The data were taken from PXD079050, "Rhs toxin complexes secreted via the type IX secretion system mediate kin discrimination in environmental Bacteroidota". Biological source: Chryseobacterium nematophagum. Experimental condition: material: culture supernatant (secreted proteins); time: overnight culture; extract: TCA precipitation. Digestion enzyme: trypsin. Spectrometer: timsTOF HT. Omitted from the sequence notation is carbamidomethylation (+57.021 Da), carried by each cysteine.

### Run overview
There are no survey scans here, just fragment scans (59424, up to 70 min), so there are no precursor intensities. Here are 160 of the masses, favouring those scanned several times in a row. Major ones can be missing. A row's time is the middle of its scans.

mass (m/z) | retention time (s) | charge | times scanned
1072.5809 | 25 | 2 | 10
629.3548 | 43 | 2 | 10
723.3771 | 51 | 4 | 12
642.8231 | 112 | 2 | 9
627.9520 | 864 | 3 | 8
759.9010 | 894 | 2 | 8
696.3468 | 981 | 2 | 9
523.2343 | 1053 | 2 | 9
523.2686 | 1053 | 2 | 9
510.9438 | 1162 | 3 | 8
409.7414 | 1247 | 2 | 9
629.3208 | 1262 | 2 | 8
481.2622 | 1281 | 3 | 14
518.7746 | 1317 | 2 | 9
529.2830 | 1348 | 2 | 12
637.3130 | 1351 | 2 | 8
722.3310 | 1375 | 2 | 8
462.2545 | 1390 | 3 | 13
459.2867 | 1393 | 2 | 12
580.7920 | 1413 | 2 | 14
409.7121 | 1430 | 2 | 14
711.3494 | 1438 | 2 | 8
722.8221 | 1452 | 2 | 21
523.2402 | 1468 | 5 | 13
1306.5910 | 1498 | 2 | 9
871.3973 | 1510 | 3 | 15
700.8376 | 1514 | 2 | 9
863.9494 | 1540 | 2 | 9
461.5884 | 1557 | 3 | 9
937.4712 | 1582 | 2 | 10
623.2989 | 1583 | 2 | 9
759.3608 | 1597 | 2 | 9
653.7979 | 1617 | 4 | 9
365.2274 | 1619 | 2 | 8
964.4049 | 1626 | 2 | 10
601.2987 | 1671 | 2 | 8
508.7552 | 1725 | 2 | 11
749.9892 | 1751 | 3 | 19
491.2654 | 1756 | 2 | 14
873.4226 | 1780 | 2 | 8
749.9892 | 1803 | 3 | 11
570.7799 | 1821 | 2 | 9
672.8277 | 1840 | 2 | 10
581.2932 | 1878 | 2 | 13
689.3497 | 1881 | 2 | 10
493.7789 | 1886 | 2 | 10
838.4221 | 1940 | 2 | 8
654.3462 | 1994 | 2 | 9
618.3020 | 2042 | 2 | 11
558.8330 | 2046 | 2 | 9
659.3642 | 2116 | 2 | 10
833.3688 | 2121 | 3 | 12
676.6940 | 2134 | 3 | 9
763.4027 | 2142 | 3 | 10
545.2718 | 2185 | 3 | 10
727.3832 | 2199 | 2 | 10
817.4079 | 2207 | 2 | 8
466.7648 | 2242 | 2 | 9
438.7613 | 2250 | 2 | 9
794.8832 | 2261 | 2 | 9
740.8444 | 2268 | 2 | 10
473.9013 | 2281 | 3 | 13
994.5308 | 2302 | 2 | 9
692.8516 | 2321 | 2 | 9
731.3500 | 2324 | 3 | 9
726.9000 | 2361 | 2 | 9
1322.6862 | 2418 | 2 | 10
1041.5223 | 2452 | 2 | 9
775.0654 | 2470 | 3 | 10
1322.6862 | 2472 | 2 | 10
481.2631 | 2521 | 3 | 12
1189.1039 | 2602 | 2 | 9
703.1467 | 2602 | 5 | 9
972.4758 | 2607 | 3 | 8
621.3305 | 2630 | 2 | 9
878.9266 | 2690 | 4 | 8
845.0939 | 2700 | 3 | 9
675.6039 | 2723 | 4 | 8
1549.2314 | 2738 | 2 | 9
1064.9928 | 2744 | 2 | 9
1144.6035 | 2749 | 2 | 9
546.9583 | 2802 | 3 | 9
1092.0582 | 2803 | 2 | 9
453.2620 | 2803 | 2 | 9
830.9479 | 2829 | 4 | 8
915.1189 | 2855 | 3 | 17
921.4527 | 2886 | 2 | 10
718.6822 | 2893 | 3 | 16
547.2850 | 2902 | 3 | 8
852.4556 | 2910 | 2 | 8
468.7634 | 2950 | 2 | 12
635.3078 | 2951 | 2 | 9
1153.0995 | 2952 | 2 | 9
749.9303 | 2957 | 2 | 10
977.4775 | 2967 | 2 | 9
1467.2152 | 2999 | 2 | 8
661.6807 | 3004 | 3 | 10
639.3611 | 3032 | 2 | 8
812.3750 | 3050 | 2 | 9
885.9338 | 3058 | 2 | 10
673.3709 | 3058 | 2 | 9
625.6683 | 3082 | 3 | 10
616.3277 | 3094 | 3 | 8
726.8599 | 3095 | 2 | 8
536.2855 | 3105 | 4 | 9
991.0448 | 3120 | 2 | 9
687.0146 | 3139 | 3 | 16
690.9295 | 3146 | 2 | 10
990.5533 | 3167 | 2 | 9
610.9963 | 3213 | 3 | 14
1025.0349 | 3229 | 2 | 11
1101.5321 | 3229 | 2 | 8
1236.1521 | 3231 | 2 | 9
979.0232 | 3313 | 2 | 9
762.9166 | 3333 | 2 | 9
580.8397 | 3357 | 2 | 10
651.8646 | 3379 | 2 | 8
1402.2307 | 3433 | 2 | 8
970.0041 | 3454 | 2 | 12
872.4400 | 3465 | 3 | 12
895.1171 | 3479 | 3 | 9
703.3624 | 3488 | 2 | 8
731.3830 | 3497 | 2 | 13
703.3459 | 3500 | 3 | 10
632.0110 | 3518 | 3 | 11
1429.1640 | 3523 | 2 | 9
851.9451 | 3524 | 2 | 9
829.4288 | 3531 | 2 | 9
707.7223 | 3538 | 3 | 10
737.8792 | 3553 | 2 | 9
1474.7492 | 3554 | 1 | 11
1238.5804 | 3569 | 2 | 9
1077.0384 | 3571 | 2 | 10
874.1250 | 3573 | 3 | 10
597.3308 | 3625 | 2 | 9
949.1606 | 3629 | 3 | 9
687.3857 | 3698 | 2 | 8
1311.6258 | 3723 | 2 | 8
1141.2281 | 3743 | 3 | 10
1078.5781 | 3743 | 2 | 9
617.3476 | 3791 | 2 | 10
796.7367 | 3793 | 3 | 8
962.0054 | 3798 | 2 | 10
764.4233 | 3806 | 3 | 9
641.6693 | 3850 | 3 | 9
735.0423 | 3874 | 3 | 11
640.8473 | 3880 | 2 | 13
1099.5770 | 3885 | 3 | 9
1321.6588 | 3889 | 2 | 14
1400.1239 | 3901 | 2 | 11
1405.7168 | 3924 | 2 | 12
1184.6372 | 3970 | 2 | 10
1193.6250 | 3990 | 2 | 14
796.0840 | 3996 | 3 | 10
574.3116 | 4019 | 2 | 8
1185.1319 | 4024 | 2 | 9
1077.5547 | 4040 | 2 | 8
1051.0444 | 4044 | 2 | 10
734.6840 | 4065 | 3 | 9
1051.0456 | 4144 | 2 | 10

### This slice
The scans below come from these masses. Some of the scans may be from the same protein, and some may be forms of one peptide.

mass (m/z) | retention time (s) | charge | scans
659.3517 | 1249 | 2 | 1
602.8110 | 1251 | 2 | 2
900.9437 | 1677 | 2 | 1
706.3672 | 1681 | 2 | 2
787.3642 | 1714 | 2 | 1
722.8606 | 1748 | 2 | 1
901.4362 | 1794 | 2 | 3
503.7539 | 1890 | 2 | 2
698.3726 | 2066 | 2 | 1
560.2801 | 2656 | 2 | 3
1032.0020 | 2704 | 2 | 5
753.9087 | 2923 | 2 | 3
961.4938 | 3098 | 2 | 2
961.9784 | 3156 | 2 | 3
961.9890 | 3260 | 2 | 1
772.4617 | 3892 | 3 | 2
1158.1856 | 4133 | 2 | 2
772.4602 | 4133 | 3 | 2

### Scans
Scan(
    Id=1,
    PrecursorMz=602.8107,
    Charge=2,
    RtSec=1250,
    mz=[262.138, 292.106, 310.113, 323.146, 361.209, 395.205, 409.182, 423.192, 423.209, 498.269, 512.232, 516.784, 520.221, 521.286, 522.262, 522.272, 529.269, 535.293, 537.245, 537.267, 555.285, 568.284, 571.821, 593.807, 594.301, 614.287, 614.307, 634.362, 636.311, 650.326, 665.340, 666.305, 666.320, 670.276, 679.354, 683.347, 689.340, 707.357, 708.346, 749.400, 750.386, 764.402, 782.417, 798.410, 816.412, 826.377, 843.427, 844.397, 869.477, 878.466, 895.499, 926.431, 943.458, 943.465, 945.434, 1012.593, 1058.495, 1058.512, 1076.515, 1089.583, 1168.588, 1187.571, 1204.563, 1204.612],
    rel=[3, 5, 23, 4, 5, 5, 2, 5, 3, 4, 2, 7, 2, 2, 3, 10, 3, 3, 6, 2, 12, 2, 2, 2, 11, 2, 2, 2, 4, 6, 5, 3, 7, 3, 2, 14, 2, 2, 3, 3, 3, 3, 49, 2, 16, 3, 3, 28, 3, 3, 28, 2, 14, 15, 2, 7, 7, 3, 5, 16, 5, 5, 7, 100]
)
Plausible peptides:
* DGHIVQGHVDK: 99%
Source protein: Riboflavin synthase (D1632_17795, A0A3M7L860)
Marked peaks:
  262.138 y2
  361.209 y3
  498.269 y4
  555.285 y5
  683.347 y6
  782.417 y7
  895.499 y8
  516.784 y9^2
  1089.583 y10
  310.113 b3
  423.192 b4
  522.262 b5
  650.326 b6
  707.357 b7
  844.397 b8
  943.465 b9
  1058.495 b10
  665.340 y6-H2O
  666.320 y6-NH3
  764.402 y7-H2O
  878.466 y8-NH3
  292.106 b3-H2O
  689.340 b7-H2O
  926.431 b9-NH3
  395.205 a4
  679.354 a7
  816.412 a8
  593.807 precursor-H2O^2
  594.301 precursor-NH3^2
  1204.612 precursor
  323.146 int QGH
  409.182 int GHVD

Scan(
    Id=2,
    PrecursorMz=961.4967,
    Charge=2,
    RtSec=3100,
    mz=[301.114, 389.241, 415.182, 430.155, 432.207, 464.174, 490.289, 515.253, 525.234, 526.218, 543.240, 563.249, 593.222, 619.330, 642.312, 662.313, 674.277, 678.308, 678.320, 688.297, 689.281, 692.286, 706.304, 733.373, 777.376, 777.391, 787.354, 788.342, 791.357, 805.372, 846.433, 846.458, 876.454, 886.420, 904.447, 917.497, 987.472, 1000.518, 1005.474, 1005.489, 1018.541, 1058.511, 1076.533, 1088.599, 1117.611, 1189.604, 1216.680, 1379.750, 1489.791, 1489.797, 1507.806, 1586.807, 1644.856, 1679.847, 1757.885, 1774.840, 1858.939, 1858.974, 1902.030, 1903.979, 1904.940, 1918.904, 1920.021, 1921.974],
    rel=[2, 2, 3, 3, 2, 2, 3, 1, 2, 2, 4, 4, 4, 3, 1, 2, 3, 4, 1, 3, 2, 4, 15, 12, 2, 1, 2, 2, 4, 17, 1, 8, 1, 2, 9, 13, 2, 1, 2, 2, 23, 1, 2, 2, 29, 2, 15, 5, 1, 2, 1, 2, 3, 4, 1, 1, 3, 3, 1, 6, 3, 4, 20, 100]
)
Plausible peptides:
* IEGDQYVVTAINETLEK: 99%
Source protein: Riboflavin synthase (D1632_17795, A0A3M7L860)
Marked peaks:
  389.241 y3
  490.289 y4
  619.330 y5
  733.373 y6
  846.458 y7
  917.497 y8
  1018.541 y9
  1117.611 y10
  1216.680 y11
  1379.750 y12
  1507.806 y13
  1679.847 y15
  415.182 b4
  543.240 b5
  706.304 b6
  805.372 b7
  904.447 b8
  1005.489 b9
  1076.533 b10
  1189.604 b11
  1489.791 y13-H2O
  525.234 b5-H2O
  526.218 b5-NH3
  688.297 b6-H2O
  689.281 b6-NH3
  787.354 b7-H2O
  788.342 b7-NH3
  886.420 b8-H2O
  987.472 b9-H2O
  1058.511 b10-H2O
  678.308 a6
  777.376 a7
  1921.974 precursor
  301.114 int GDQ
  430.155 int EGDQ
  464.174 int GDQY

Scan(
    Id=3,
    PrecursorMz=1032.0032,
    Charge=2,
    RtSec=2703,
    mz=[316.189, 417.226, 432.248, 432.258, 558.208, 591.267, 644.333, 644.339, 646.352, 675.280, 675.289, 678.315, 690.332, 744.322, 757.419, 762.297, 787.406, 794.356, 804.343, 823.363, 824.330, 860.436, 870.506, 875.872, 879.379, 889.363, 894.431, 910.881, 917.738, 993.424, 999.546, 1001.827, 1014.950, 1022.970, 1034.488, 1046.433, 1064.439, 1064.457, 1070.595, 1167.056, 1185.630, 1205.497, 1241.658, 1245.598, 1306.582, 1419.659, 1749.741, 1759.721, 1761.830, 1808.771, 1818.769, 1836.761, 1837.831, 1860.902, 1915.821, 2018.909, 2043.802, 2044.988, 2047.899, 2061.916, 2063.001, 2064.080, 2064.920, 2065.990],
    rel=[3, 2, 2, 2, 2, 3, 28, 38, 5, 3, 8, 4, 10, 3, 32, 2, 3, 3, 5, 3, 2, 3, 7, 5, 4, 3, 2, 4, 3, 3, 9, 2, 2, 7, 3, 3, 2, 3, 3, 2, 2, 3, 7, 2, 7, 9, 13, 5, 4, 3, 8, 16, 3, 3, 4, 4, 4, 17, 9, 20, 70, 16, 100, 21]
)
Plausible peptides:
* TTVQ(deam)DEFGNAEILPDGTVR: 95%
Source protein: DUF3575 domain-containing protein (D1632_06655, A0A3M7LAU5)
Marked peaks:
  432.258 y4
  644.333 y6
  757.419 y7
  870.506 y8
  999.546 y9
  1070.595 y10
  1241.658 y12
  1761.830 y16
  1860.902 y17
  675.280 b6
  879.379 b8
  993.424 b9
  1064.457 b10
  1306.582 b12
  1419.659 b13
  804.343 b7-H2O
  1046.433 b10-H2O
  2063.001 precursor

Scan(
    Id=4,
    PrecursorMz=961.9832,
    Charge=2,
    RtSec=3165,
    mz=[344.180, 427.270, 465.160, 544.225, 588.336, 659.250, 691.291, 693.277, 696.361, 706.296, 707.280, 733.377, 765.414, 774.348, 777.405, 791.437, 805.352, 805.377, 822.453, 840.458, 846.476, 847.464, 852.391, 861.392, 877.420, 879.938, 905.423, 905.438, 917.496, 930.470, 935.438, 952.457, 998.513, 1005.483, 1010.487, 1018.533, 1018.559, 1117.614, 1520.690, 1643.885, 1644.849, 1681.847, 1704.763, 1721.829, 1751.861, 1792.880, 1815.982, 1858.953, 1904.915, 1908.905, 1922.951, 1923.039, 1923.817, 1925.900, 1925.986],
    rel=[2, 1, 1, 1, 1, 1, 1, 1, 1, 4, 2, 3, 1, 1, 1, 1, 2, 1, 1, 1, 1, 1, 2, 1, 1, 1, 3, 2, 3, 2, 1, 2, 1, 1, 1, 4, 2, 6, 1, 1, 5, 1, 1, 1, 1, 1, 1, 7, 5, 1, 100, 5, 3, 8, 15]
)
Relative to scan 2, the neutral mass is about 0.97 Da heavier. The peaks in common include that scan's y6, y8, y9 and y10. Shifted by that mass: that scan's b5 to 544.225, b6 to 707.280, b8 to 905.423.
Plausible peptides:
* IEGDQ(deam)YVVTAINETLEK: 85%
Source protein: Riboflavin synthase (D1632_17795, A0A3M7L860)
Marked peaks:
  733.377 y6
  917.496 y8
  1018.533 y9
  1117.614 y10
  905.438 y16^2
  544.225 b5
  707.280 b6
  905.423 b8
  1792.880 y16-NH3
  1922.951 precursor

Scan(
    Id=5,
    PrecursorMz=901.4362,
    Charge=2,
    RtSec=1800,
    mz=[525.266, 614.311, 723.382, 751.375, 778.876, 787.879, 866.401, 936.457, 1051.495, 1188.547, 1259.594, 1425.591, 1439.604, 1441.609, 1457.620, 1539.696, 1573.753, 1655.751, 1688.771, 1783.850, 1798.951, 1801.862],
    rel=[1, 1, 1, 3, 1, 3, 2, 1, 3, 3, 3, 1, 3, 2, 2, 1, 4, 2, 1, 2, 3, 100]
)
Plausible peptides:
* IDQSVAHN(deam)GCCLTVVK: 99%
Source protein: Riboflavin synthase (D1632_17795, A0A3M7L860)
Marked peaks:
  936.457 y8
  1051.495 y9
  1188.547 y10
  1259.594 y11
  1573.753 y14
  1688.771 y15
  614.311 b6
  751.375 b7
  866.401 b8
  1457.620 b13
  1655.751 b15
  778.876 y14-NH3^2
  525.266 b5-H2O
  1439.604 b13-H2O
  723.382 a7
  1801.862 precursor

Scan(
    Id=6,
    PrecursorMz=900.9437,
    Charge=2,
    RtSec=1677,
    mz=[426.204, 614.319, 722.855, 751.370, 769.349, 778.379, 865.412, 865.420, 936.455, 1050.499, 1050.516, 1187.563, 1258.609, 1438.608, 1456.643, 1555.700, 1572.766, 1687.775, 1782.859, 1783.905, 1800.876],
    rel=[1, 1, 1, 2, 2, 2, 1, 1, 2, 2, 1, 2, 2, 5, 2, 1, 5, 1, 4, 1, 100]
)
Compared with scan 5, this peptide measures about 0.98 Da lighter. The peaks in common include that scan's b6, b7 and y8. Shifted by that mass: scan 5's b8 to 865.412, b13 to 1456.643, y9 to 1050.499, y10 to 1187.563, y11 to 1258.609.
Plausible peptides:
* IDQSVAHNGCCLTVVK: 99%
Source protein: Riboflavin synthase (D1632_17795, A0A3M7L860)
Marked peaks:
  936.455 y8
  1050.499 y9
  1187.563 y10
  1258.609 y11
  722.855 y13^2
  1572.766 y14
  1687.775 y15
  614.319 b6
  751.370 b7
  865.412 b8
  1456.643 b13
  1555.700 b14
  778.379 y14-NH3^2
  426.204 b4-H2O
  1438.608 b13-H2O
  769.349 b14-H2O^2
  1800.876 precursor

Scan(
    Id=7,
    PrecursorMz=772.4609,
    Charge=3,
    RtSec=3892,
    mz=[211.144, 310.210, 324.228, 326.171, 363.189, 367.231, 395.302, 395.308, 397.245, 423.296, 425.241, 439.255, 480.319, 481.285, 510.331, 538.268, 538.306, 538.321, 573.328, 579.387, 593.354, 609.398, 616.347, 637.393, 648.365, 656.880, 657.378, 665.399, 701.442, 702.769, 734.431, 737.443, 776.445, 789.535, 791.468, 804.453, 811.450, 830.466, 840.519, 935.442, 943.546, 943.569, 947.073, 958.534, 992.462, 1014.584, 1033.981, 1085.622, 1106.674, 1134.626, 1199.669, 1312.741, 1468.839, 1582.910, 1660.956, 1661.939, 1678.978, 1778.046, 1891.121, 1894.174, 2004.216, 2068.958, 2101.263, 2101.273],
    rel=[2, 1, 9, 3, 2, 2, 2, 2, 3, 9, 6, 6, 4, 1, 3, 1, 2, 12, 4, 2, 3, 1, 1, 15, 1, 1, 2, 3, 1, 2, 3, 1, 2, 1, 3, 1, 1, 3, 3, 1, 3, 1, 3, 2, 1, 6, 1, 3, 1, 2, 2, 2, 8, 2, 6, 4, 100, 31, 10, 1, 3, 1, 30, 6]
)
Plausible peptides:
* VDPLLVPIGVLNAAIEKPISEK: 99%
Source protein: DUF3575 domain-containing protein (D1632_06655, A0A3M7LAU5)
Marked peaks:
  363.189 y3
  573.328 y5
  830.466 y7
  943.546 y8
  1014.584 y9
  1085.622 y10
  1199.669 y11
  1312.741 y12
  656.880 y12^2
  1468.839 y14
  791.468 y15^2
  1678.978 y16
  1778.046 y17
  1891.121 y18
  2004.216 y19
  2101.263 y20
  425.241 b4
  538.321 b5
  637.393 b6
  648.365 y12-NH3^2
  1660.956 y16-H2O
  1661.939 y16-NH3
  397.245 a4
  510.331 a5
  609.398 a6
  211.144 int PL
  324.228 int PLL
  326.171 int DPL
  423.296 int PLLV
  439.255 int DPLL
  480.319 int PIGVL

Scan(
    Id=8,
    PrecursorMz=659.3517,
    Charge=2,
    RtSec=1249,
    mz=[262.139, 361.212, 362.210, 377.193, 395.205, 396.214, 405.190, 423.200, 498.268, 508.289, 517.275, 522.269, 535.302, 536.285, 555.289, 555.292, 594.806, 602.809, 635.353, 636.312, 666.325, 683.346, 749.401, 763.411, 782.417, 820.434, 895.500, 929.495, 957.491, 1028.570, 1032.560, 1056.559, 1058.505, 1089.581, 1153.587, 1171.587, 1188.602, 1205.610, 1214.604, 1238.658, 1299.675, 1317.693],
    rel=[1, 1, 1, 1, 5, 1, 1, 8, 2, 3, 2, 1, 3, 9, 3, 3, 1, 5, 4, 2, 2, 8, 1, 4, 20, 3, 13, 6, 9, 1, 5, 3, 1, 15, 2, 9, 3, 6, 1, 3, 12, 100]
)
Relative to scan 1, this peptide measures about 113.08 Da heavier. The peaks in common include scan 1's y2, y3, y4, y5, y6, y7, y8 and y10. Shifted by that mass: that scan's b3 to 423.200 (b4 here), b4 to 536.285 (b5 here), b5 to 635.353 (b6 here), b6 to 763.411 (b7 here), b7 to 820.434 (b8 here).
Plausible peptides:
* LDGHIVQGHVDK: 99%
Source protein: Riboflavin synthase (D1632_17795, A0A3M7L860)
Marked peaks:
  262.139 y2
  361.212 y3
  498.268 y4
  555.289 y5
  683.346 y6
  782.417 y7
  895.500 y8
  1032.560 y9
  1089.581 y10
  602.809 y11^2
  423.200 b4
  536.285 b5
  635.353 b6
  763.411 b7
  820.434 b8
  957.491 b9
  1056.559 b10
  1171.587 b11
  666.325 y6-NH3
  405.190 b4-H2O
  1153.587 b11-H2O
  395.205 a4
  508.289 a5
  929.495 a9
  1028.570 a10
  1317.693 precursor

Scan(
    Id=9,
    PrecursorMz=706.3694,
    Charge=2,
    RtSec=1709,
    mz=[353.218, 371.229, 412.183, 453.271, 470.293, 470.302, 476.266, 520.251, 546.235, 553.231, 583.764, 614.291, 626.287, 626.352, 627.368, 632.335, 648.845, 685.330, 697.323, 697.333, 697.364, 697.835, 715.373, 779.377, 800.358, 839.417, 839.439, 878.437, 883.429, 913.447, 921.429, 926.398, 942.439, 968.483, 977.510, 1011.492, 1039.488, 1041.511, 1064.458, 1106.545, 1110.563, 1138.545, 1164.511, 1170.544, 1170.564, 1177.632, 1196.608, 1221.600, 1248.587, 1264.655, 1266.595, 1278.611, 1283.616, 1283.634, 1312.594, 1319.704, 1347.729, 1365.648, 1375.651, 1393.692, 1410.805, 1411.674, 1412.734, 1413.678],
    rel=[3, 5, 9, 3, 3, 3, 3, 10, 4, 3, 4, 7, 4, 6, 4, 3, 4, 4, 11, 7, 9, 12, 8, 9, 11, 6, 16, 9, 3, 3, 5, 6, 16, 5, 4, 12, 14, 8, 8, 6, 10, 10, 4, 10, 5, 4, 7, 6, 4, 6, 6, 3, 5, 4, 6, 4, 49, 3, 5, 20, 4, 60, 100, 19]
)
Plausible peptides:
* KLEVYM(ox)GTLEGR: 90%
Source protein: DUF3575 domain-containing protein (D1632_06655, A0A3M7LAU5)
Marked peaks:
  632.335 y6
  779.377 y7
  942.439 y8
  1041.511 y9
  1170.544 y10
  1283.634 y11
  371.229 b3
  470.293 b4
  715.373 y7-CH4SO
  878.437 y8-CH4SO
  977.510 y9-CH4SO
  1106.545 y10-CH4SO
  1266.595 y11-NH3
  353.218 b3-H2O
  453.271 b4-NH3
  921.429 b8-NH3
  697.364 precursor-H2O^2

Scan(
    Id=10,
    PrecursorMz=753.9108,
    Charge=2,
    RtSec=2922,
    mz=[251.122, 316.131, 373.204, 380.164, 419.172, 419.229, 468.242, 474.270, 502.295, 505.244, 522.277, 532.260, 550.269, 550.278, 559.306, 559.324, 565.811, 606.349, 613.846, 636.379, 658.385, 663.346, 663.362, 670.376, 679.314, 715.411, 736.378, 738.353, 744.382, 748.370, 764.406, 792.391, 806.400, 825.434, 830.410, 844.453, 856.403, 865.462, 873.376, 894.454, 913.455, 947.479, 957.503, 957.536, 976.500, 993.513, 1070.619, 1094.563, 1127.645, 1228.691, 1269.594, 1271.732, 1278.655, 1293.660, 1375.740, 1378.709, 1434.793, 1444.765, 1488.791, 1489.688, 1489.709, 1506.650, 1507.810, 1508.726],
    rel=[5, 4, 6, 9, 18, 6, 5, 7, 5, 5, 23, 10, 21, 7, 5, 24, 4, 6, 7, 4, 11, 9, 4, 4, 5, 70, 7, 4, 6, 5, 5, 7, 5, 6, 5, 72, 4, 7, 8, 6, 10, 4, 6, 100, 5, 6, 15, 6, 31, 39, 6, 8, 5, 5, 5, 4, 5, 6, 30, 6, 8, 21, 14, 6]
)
Plausible peptides:
* MFTGIIEGVGVVER: 99%
Source protein: Riboflavin synthase (D1632_17795, A0A3M7L860)
Marked peaks:
  502.295 y4
  559.324 y5
  658.385 y6
  715.411 y7
  844.453 y8
  957.536 y9
  1070.619 y10
  1127.645 y11
  1228.691 y12
  1375.740 y13
  380.164 b3
  550.269 b5
  663.346 b6
  792.391 b7
  419.172 b4-H2O
  532.260 b5-H2O
  251.122 a2
  522.277 a5
  764.406 a7
  419.229 int FTGI

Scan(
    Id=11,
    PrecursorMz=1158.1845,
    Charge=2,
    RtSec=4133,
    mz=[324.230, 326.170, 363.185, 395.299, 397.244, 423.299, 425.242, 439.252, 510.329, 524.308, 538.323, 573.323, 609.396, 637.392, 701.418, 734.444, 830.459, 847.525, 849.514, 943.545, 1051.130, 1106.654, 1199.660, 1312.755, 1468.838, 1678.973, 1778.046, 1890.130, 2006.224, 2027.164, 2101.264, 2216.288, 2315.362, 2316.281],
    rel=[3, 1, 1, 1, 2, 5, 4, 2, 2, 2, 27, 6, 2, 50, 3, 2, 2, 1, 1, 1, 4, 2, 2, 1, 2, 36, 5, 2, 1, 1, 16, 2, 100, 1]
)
The same neutral mass as scan 7, at another charge, but 4 min later. The peaks in common include scan 7's y7, y8, y11, y12, y14, y16, y17 and y20.
Plausible peptides:
* VDPLLVPIGVLNAAIEKPISEK: 99%
Source protein: DUF3575 domain-containing protein (D1632_06655, A0A3M7LAU5)
Marked peaks:
  363.185 y3
  573.323 y5
  701.418 y6
  830.459 y7
  943.545 y8
  1199.660 y11
  1312.755 y12
  1468.838 y14
  1678.973 y16
  1778.046 y17
  2101.264 y20
  1051.130 y20^2
  2216.288 y21
  425.242 b4
  538.323 b5
  637.392 b6
  734.444 b7
  847.525 b8
  397.244 a4
  510.329 a5
  609.396 a6
  2315.362 precursor
  324.230 int PLL
  326.170 int DPL
  423.299 int PLLV
  439.252 int DPLL

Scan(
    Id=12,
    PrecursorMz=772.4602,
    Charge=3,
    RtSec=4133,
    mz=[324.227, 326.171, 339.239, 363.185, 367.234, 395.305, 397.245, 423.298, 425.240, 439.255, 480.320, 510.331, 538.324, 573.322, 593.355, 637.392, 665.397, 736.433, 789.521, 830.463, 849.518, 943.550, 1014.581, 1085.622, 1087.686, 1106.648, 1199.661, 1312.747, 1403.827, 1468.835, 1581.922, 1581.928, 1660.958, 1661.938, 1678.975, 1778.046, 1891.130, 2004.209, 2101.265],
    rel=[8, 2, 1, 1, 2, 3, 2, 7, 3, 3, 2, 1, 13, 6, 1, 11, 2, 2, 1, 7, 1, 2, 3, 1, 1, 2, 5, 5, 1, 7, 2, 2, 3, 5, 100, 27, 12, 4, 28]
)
Same precursor as scan 7, but 4 min later. The peaks in common include scan 7's y11, y12, y14, y16, y17, y18, y19 and y20.
Plausible peptides:
* VDPLLVPIGVLNAAIEKPISEK: 99%
Source protein: DUF3575 domain-containing protein (D1632_06655, A0A3M7LAU5)
Marked peaks:
  363.185 y3
  573.322 y5
  830.463 y7
  943.550 y8
  1014.581 y9
  1085.622 y10
  1199.661 y11
  1312.747 y12
  1468.835 y14
  1581.922 y15
  1678.975 y16
  1778.046 y17
  1891.130 y18
  2004.209 y19
  2101.265 y20
  425.240 b4
  538.324 b5
  637.392 b6
  1660.958 y16-H2O
  1661.938 y16-NH3
  397.245 a4
  510.331 a5
  324.227 int PLL
  326.171 int DPL
  339.239 int KPI
  367.234 int VPIG
  423.298 int PLLV
  439.255 int DPLL
  480.320 int PIGVL

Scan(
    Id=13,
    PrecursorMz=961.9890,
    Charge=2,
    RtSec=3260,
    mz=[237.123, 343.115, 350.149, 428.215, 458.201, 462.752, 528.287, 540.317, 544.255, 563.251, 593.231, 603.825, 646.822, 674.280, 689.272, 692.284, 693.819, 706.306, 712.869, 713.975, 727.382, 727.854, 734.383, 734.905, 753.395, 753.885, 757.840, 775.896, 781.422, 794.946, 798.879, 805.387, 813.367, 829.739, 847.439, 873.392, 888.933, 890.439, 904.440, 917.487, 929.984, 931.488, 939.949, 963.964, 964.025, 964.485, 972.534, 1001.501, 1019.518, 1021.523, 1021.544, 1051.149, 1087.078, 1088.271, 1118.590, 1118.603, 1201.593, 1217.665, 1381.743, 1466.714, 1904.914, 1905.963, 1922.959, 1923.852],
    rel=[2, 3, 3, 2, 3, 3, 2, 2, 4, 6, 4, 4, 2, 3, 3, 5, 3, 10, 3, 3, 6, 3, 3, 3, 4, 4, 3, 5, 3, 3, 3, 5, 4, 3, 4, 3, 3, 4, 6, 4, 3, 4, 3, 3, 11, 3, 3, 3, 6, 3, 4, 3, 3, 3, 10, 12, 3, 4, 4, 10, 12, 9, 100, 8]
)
Plausible peptides: no reliable match

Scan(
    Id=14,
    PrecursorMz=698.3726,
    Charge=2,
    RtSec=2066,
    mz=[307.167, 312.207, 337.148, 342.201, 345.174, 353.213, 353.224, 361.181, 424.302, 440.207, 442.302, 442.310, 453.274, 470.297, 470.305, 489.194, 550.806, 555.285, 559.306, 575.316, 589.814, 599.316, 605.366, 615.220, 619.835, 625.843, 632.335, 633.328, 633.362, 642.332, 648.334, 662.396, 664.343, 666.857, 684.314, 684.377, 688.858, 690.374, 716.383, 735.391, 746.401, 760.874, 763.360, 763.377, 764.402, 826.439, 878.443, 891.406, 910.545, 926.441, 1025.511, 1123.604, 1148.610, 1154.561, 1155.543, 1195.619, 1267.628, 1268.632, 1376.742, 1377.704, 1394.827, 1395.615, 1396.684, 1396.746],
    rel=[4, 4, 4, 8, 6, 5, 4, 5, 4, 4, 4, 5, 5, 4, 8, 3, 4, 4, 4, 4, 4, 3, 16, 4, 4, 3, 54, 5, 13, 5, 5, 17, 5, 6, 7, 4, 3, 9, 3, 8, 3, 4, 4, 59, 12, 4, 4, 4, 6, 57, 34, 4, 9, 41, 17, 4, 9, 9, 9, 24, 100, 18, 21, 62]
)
Compared with scan 9, the neutral mass is about 15.99 Da lighter. Recurring here: that scan's b4 and y6. Moved by the same mass: scan 9's y7 to 763.377, y8 to 926.441, y9 to 1025.511, y10 to 1154.561, y11 to 1267.628.
Plausible peptides:
* KLEVYMGTLEGR: 99%
Source protein: DUF3575 domain-containing protein (D1632_06655, A0A3M7LAU5)
Marked peaks:
  361.181 y3
  575.316 y5
  632.335 y6
  763.377 y7
  926.441 y8
  1025.511 y9
  1154.561 y10
  1267.628 y11
  470.297 b4
  633.362 b5
  764.402 b6
  453.274 b4-NH3
  442.302 a4
  605.366 a5
  342.201 int LEV
  1268.632 y11 isotope

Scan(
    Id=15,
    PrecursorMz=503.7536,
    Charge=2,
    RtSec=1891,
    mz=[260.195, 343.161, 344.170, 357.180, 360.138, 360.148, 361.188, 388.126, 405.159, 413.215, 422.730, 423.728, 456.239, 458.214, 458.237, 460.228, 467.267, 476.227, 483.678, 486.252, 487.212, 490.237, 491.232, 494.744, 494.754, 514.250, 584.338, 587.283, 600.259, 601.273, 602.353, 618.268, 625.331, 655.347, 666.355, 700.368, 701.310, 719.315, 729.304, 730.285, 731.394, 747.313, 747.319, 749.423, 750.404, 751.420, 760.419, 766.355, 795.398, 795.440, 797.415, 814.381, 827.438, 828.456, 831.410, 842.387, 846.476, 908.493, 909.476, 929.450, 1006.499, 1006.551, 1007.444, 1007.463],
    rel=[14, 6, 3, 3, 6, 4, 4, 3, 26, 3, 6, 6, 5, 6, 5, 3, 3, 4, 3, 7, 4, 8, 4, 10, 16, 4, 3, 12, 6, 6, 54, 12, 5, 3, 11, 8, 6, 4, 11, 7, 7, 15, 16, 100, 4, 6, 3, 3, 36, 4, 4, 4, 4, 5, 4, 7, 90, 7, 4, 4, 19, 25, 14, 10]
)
Plausible peptides:
* CPFVNELK: 99%
Source protein: Riboflavin synthase (D1632_17795, A0A3M7L860)
Marked peaks:
  260.195 y2
  602.353 y5
  749.423 y6
  846.476 y7
  405.159 b3
  618.268 b5
  747.313 b6
  486.252 y4-NH3
  584.338 y5-H2O
  828.456 y7-H2O
  600.259 b5-H2O
  729.304 b6-H2O
  730.285 b6-NH3
  842.387 b7-H2O
  719.315 a6
  494.754 precursor-H2O^2
  1006.499 precursor
  343.161 int VNE
  361.188 int FVN
  458.237 int PFVN
  587.283 int PFVNE
  700.368 int PFVNEL

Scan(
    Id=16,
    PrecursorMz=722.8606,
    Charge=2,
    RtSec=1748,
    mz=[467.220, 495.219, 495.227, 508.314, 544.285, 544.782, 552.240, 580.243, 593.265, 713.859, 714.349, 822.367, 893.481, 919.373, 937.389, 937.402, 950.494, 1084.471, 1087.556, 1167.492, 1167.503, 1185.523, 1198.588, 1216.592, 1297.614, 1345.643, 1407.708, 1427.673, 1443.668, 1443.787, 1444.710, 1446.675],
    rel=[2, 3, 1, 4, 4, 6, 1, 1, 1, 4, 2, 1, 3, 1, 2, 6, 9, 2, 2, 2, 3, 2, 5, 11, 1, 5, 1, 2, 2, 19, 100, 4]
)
Plausible peptides:
* VEEHGGNVDFTLK: 99%
Source protein: Riboflavin synthase (D1632_17795, A0A3M7L860)
Marked peaks:
  508.314 y4
  893.481 y8
  950.494 y9
  1087.556 y10
  544.285 y10^2
  1216.592 y11
  1345.643 y12
  495.219 b4
  552.240 b5
  822.367 b8
  937.402 b9
  1084.471 b10
  1185.523 b11
  593.265 b11^2
  1198.588 y11-H2O
  919.373 b9-H2O
  1167.503 b11-H2O
  713.859 precursor-H2O^2
  714.349 precursor-NH3^2
  1444.710 precursor
  544.782 y10^2 isotope

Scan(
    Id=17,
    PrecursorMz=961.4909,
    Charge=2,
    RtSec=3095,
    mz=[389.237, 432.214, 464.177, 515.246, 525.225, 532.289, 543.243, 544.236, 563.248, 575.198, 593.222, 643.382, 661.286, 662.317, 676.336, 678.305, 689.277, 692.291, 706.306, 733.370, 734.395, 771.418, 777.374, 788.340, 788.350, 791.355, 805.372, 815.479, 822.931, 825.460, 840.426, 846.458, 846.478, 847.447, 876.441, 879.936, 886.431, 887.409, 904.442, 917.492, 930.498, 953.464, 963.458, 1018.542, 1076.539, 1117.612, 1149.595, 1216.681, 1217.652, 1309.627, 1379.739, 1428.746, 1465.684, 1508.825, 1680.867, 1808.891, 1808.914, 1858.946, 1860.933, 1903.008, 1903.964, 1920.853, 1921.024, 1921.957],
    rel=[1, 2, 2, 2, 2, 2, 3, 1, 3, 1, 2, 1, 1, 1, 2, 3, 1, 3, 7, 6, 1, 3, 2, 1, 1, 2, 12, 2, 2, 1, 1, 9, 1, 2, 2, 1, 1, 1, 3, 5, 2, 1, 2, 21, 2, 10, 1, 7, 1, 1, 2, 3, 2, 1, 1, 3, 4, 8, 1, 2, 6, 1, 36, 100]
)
Same precursor as scan 2 and at about the same time. The peaks in common include that scan's y3, y6, y7, y8, y9, y10, y11 and y12.
Plausible peptides:
* IEGDQYVVTAINETLEK: 99%
Source protein: Riboflavin synthase (D1632_17795, A0A3M7L860)
Marked peaks:
  389.237 y3
  733.370 y6
  846.458 y7
  917.492 y8
  1018.542 y9
  1117.612 y10
  1216.681 y11
  1379.739 y12
  840.426 y15^2
  1808.891 y16
  543.243 b5
  706.306 b6
  805.372 b7
  904.442 b8
  1076.539 b10
  525.225 b5-H2O
  689.277 b6-NH3
  788.350 b7-NH3
  886.431 b8-H2O
  887.409 b8-NH3
  515.246 a5
  678.305 a6
  777.374 a7
  876.441 a8
  464.177 int GDQY

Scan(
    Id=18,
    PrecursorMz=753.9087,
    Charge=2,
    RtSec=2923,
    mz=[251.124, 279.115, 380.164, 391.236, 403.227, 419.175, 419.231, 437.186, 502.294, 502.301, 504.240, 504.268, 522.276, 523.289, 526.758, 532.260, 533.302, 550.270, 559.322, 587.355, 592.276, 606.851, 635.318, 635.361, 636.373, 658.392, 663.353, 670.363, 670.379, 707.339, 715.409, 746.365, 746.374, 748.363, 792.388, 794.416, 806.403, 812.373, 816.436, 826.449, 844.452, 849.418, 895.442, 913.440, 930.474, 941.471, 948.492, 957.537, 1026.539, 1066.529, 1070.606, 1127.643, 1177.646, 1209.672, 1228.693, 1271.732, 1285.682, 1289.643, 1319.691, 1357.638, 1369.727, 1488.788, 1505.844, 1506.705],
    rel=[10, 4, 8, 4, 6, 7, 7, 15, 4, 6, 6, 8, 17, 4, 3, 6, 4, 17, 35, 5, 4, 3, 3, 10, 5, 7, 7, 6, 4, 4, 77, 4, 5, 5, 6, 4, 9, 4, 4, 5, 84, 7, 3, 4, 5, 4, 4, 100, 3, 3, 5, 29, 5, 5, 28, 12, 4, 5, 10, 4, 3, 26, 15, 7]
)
Same precursor as scan 10 and at about the same time. Shared peaks include scan 10's y5, y6, y7, y8, y9, y10, y11 and y12.
Plausible peptides:
* MFTGIIEGVGVVER: 99%
Source protein: Riboflavin synthase (D1632_17795, A0A3M7L860)
Marked peaks:
  403.227 y3
  502.301 y4
  559.322 y5
  658.392 y6
  715.409 y7
  844.452 y8
  957.537 y9
  1070.606 y10
  1127.643 y11
  1228.693 y12
  279.115 b2
  380.164 b3
  437.186 b4
  550.270 b5
  663.353 b6
  792.388 b7
  849.418 b8
  948.492 b9
  826.449 y8-H2O
  419.175 b4-H2O
  532.260 b5-H2O
  930.474 b9-H2O
  251.124 a2
  522.276 a5
  635.361 a6
  419.231 int FTGI

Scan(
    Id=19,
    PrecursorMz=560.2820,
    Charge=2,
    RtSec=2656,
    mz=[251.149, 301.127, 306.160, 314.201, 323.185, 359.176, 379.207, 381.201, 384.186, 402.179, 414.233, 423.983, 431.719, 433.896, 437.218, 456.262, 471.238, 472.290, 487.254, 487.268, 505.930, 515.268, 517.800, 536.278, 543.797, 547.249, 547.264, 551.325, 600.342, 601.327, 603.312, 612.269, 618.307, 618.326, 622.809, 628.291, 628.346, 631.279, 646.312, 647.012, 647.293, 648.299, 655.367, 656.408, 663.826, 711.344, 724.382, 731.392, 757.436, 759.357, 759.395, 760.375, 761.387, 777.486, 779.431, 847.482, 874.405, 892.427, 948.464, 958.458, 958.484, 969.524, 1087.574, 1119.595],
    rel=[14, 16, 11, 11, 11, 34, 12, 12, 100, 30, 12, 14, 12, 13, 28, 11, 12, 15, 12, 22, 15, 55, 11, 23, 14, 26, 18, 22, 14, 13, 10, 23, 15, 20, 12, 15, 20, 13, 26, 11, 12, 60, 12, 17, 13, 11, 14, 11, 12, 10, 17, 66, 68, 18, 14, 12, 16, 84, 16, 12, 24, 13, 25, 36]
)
Plausible peptides:
* GGLMLTYHLN(deam): 98%
Source protein: DUF3575 domain-containing protein (D1632_06655, A0A3M7LAU5)
Marked peaks:
  384.186 y3
  547.249 y4
  648.299 y5
  761.387 y6
  381.201 y6^2
  892.427 y7
  359.176 b4
  437.218 b8^2
  631.279 y5-NH3
  874.405 y7-H2O
  402.179 int TYH

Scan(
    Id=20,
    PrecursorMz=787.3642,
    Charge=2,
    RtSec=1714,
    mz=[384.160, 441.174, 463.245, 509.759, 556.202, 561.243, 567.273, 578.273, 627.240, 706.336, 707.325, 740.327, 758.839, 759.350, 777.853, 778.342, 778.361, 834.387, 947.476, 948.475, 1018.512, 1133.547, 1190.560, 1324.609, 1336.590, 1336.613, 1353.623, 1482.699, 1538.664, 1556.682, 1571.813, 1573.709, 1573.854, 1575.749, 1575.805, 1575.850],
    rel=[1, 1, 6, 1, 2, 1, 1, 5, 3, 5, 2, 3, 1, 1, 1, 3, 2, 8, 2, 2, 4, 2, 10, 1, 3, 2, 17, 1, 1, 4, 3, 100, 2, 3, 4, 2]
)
Plausible peptides:
* GYYKDTGERNDGAK: 60%
Source protein: DUF3575 domain-containing protein (D1632_06655, A0A3M7LAU5), if the peptide is right
Marked peaks:
  1190.560 y11
  1353.623 y12
  384.160 b3
  1336.613 y12-NH3
  778.361 precursor-H2O^2

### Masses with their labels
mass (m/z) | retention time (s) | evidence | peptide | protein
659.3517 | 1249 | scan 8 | LDGHIVQGHVDK | Riboflavin synthase (A0A3M7L860)
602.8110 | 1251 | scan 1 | DGHIVQGHVDK | Riboflavin synthase (A0A3M7L860)
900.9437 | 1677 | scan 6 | IDQSVAHNGCCLTVVK | Riboflavin synthase (A0A3M7L860)
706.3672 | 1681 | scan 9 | KLEVYM(ox)GTLEGR | DUF3575 domain-containing protein (A0A3M7LAU5)
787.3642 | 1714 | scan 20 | GYYKDTGERNDGAK (uncertain) | DUF3575 domain-containing protein (A0A3M7LAU5), if the peptide is right
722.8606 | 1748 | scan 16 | VEEHGGNVDFTLK | Riboflavin synthase (A0A3M7L860)
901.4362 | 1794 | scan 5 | IDQSVAHN(deam)GCCLTVVK | Riboflavin synthase (A0A3M7L860)
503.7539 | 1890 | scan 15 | CPFVNELK | Riboflavin synthase (A0A3M7L860)
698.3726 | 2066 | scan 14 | KLEVYMGTLEGR | DUF3575 domain-containing protein (A0A3M7LAU5)
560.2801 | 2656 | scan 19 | GGLMLTYHLN(deam) | DUF3575 domain-containing protein (A0A3M7LAU5)
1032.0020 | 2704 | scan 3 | TTVQ(deam)DEFGNAEILPDGTVR | DUF3575 domain-containing protein (A0A3M7LAU5)
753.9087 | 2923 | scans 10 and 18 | MFTGIIEGVGVVER | Riboflavin synthase (A0A3M7L860)
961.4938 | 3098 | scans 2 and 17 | IEGDQYVVTAINETLEK | Riboflavin synthase (A0A3M7L860)
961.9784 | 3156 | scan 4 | IEGDQ(deam)YVVTAINETLEK | Riboflavin synthase (A0A3M7L860)
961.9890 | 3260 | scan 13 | unknown | -
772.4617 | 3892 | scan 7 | VDPLLVPIGVLNAAIEKPISEK | DUF3575 domain-containing protein (A0A3M7LAU5)
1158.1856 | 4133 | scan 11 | VDPLLVPIGVLNAAIEKPISEK | DUF3575 domain-containing protein (A0A3M7LAU5)
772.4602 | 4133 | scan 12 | VDPLLVPIGVLNAAIEKPISEK | DUF3575 domain-containing protein (A0A3M7LAU5)

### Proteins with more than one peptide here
- Scans 1, 2, 4, 5, 6, 8, 10, 15, 16, 17 and 18: 7 peptides of Riboflavin synthase (D1632_17795, A0A3M7L860). These scans cover residues 1-68 and 92-103 of its 198 residues.
- Scans 3, 7, 9, 11, 12, 14 and 19: 4 peptides of DUF3575 domain-containing protein (D1632_06655, A0A3M7LAU5). These scans cover residues 28-49, 68-79, 111-129 and 199-208 of its 208 residues. Scan 20 may belong here too.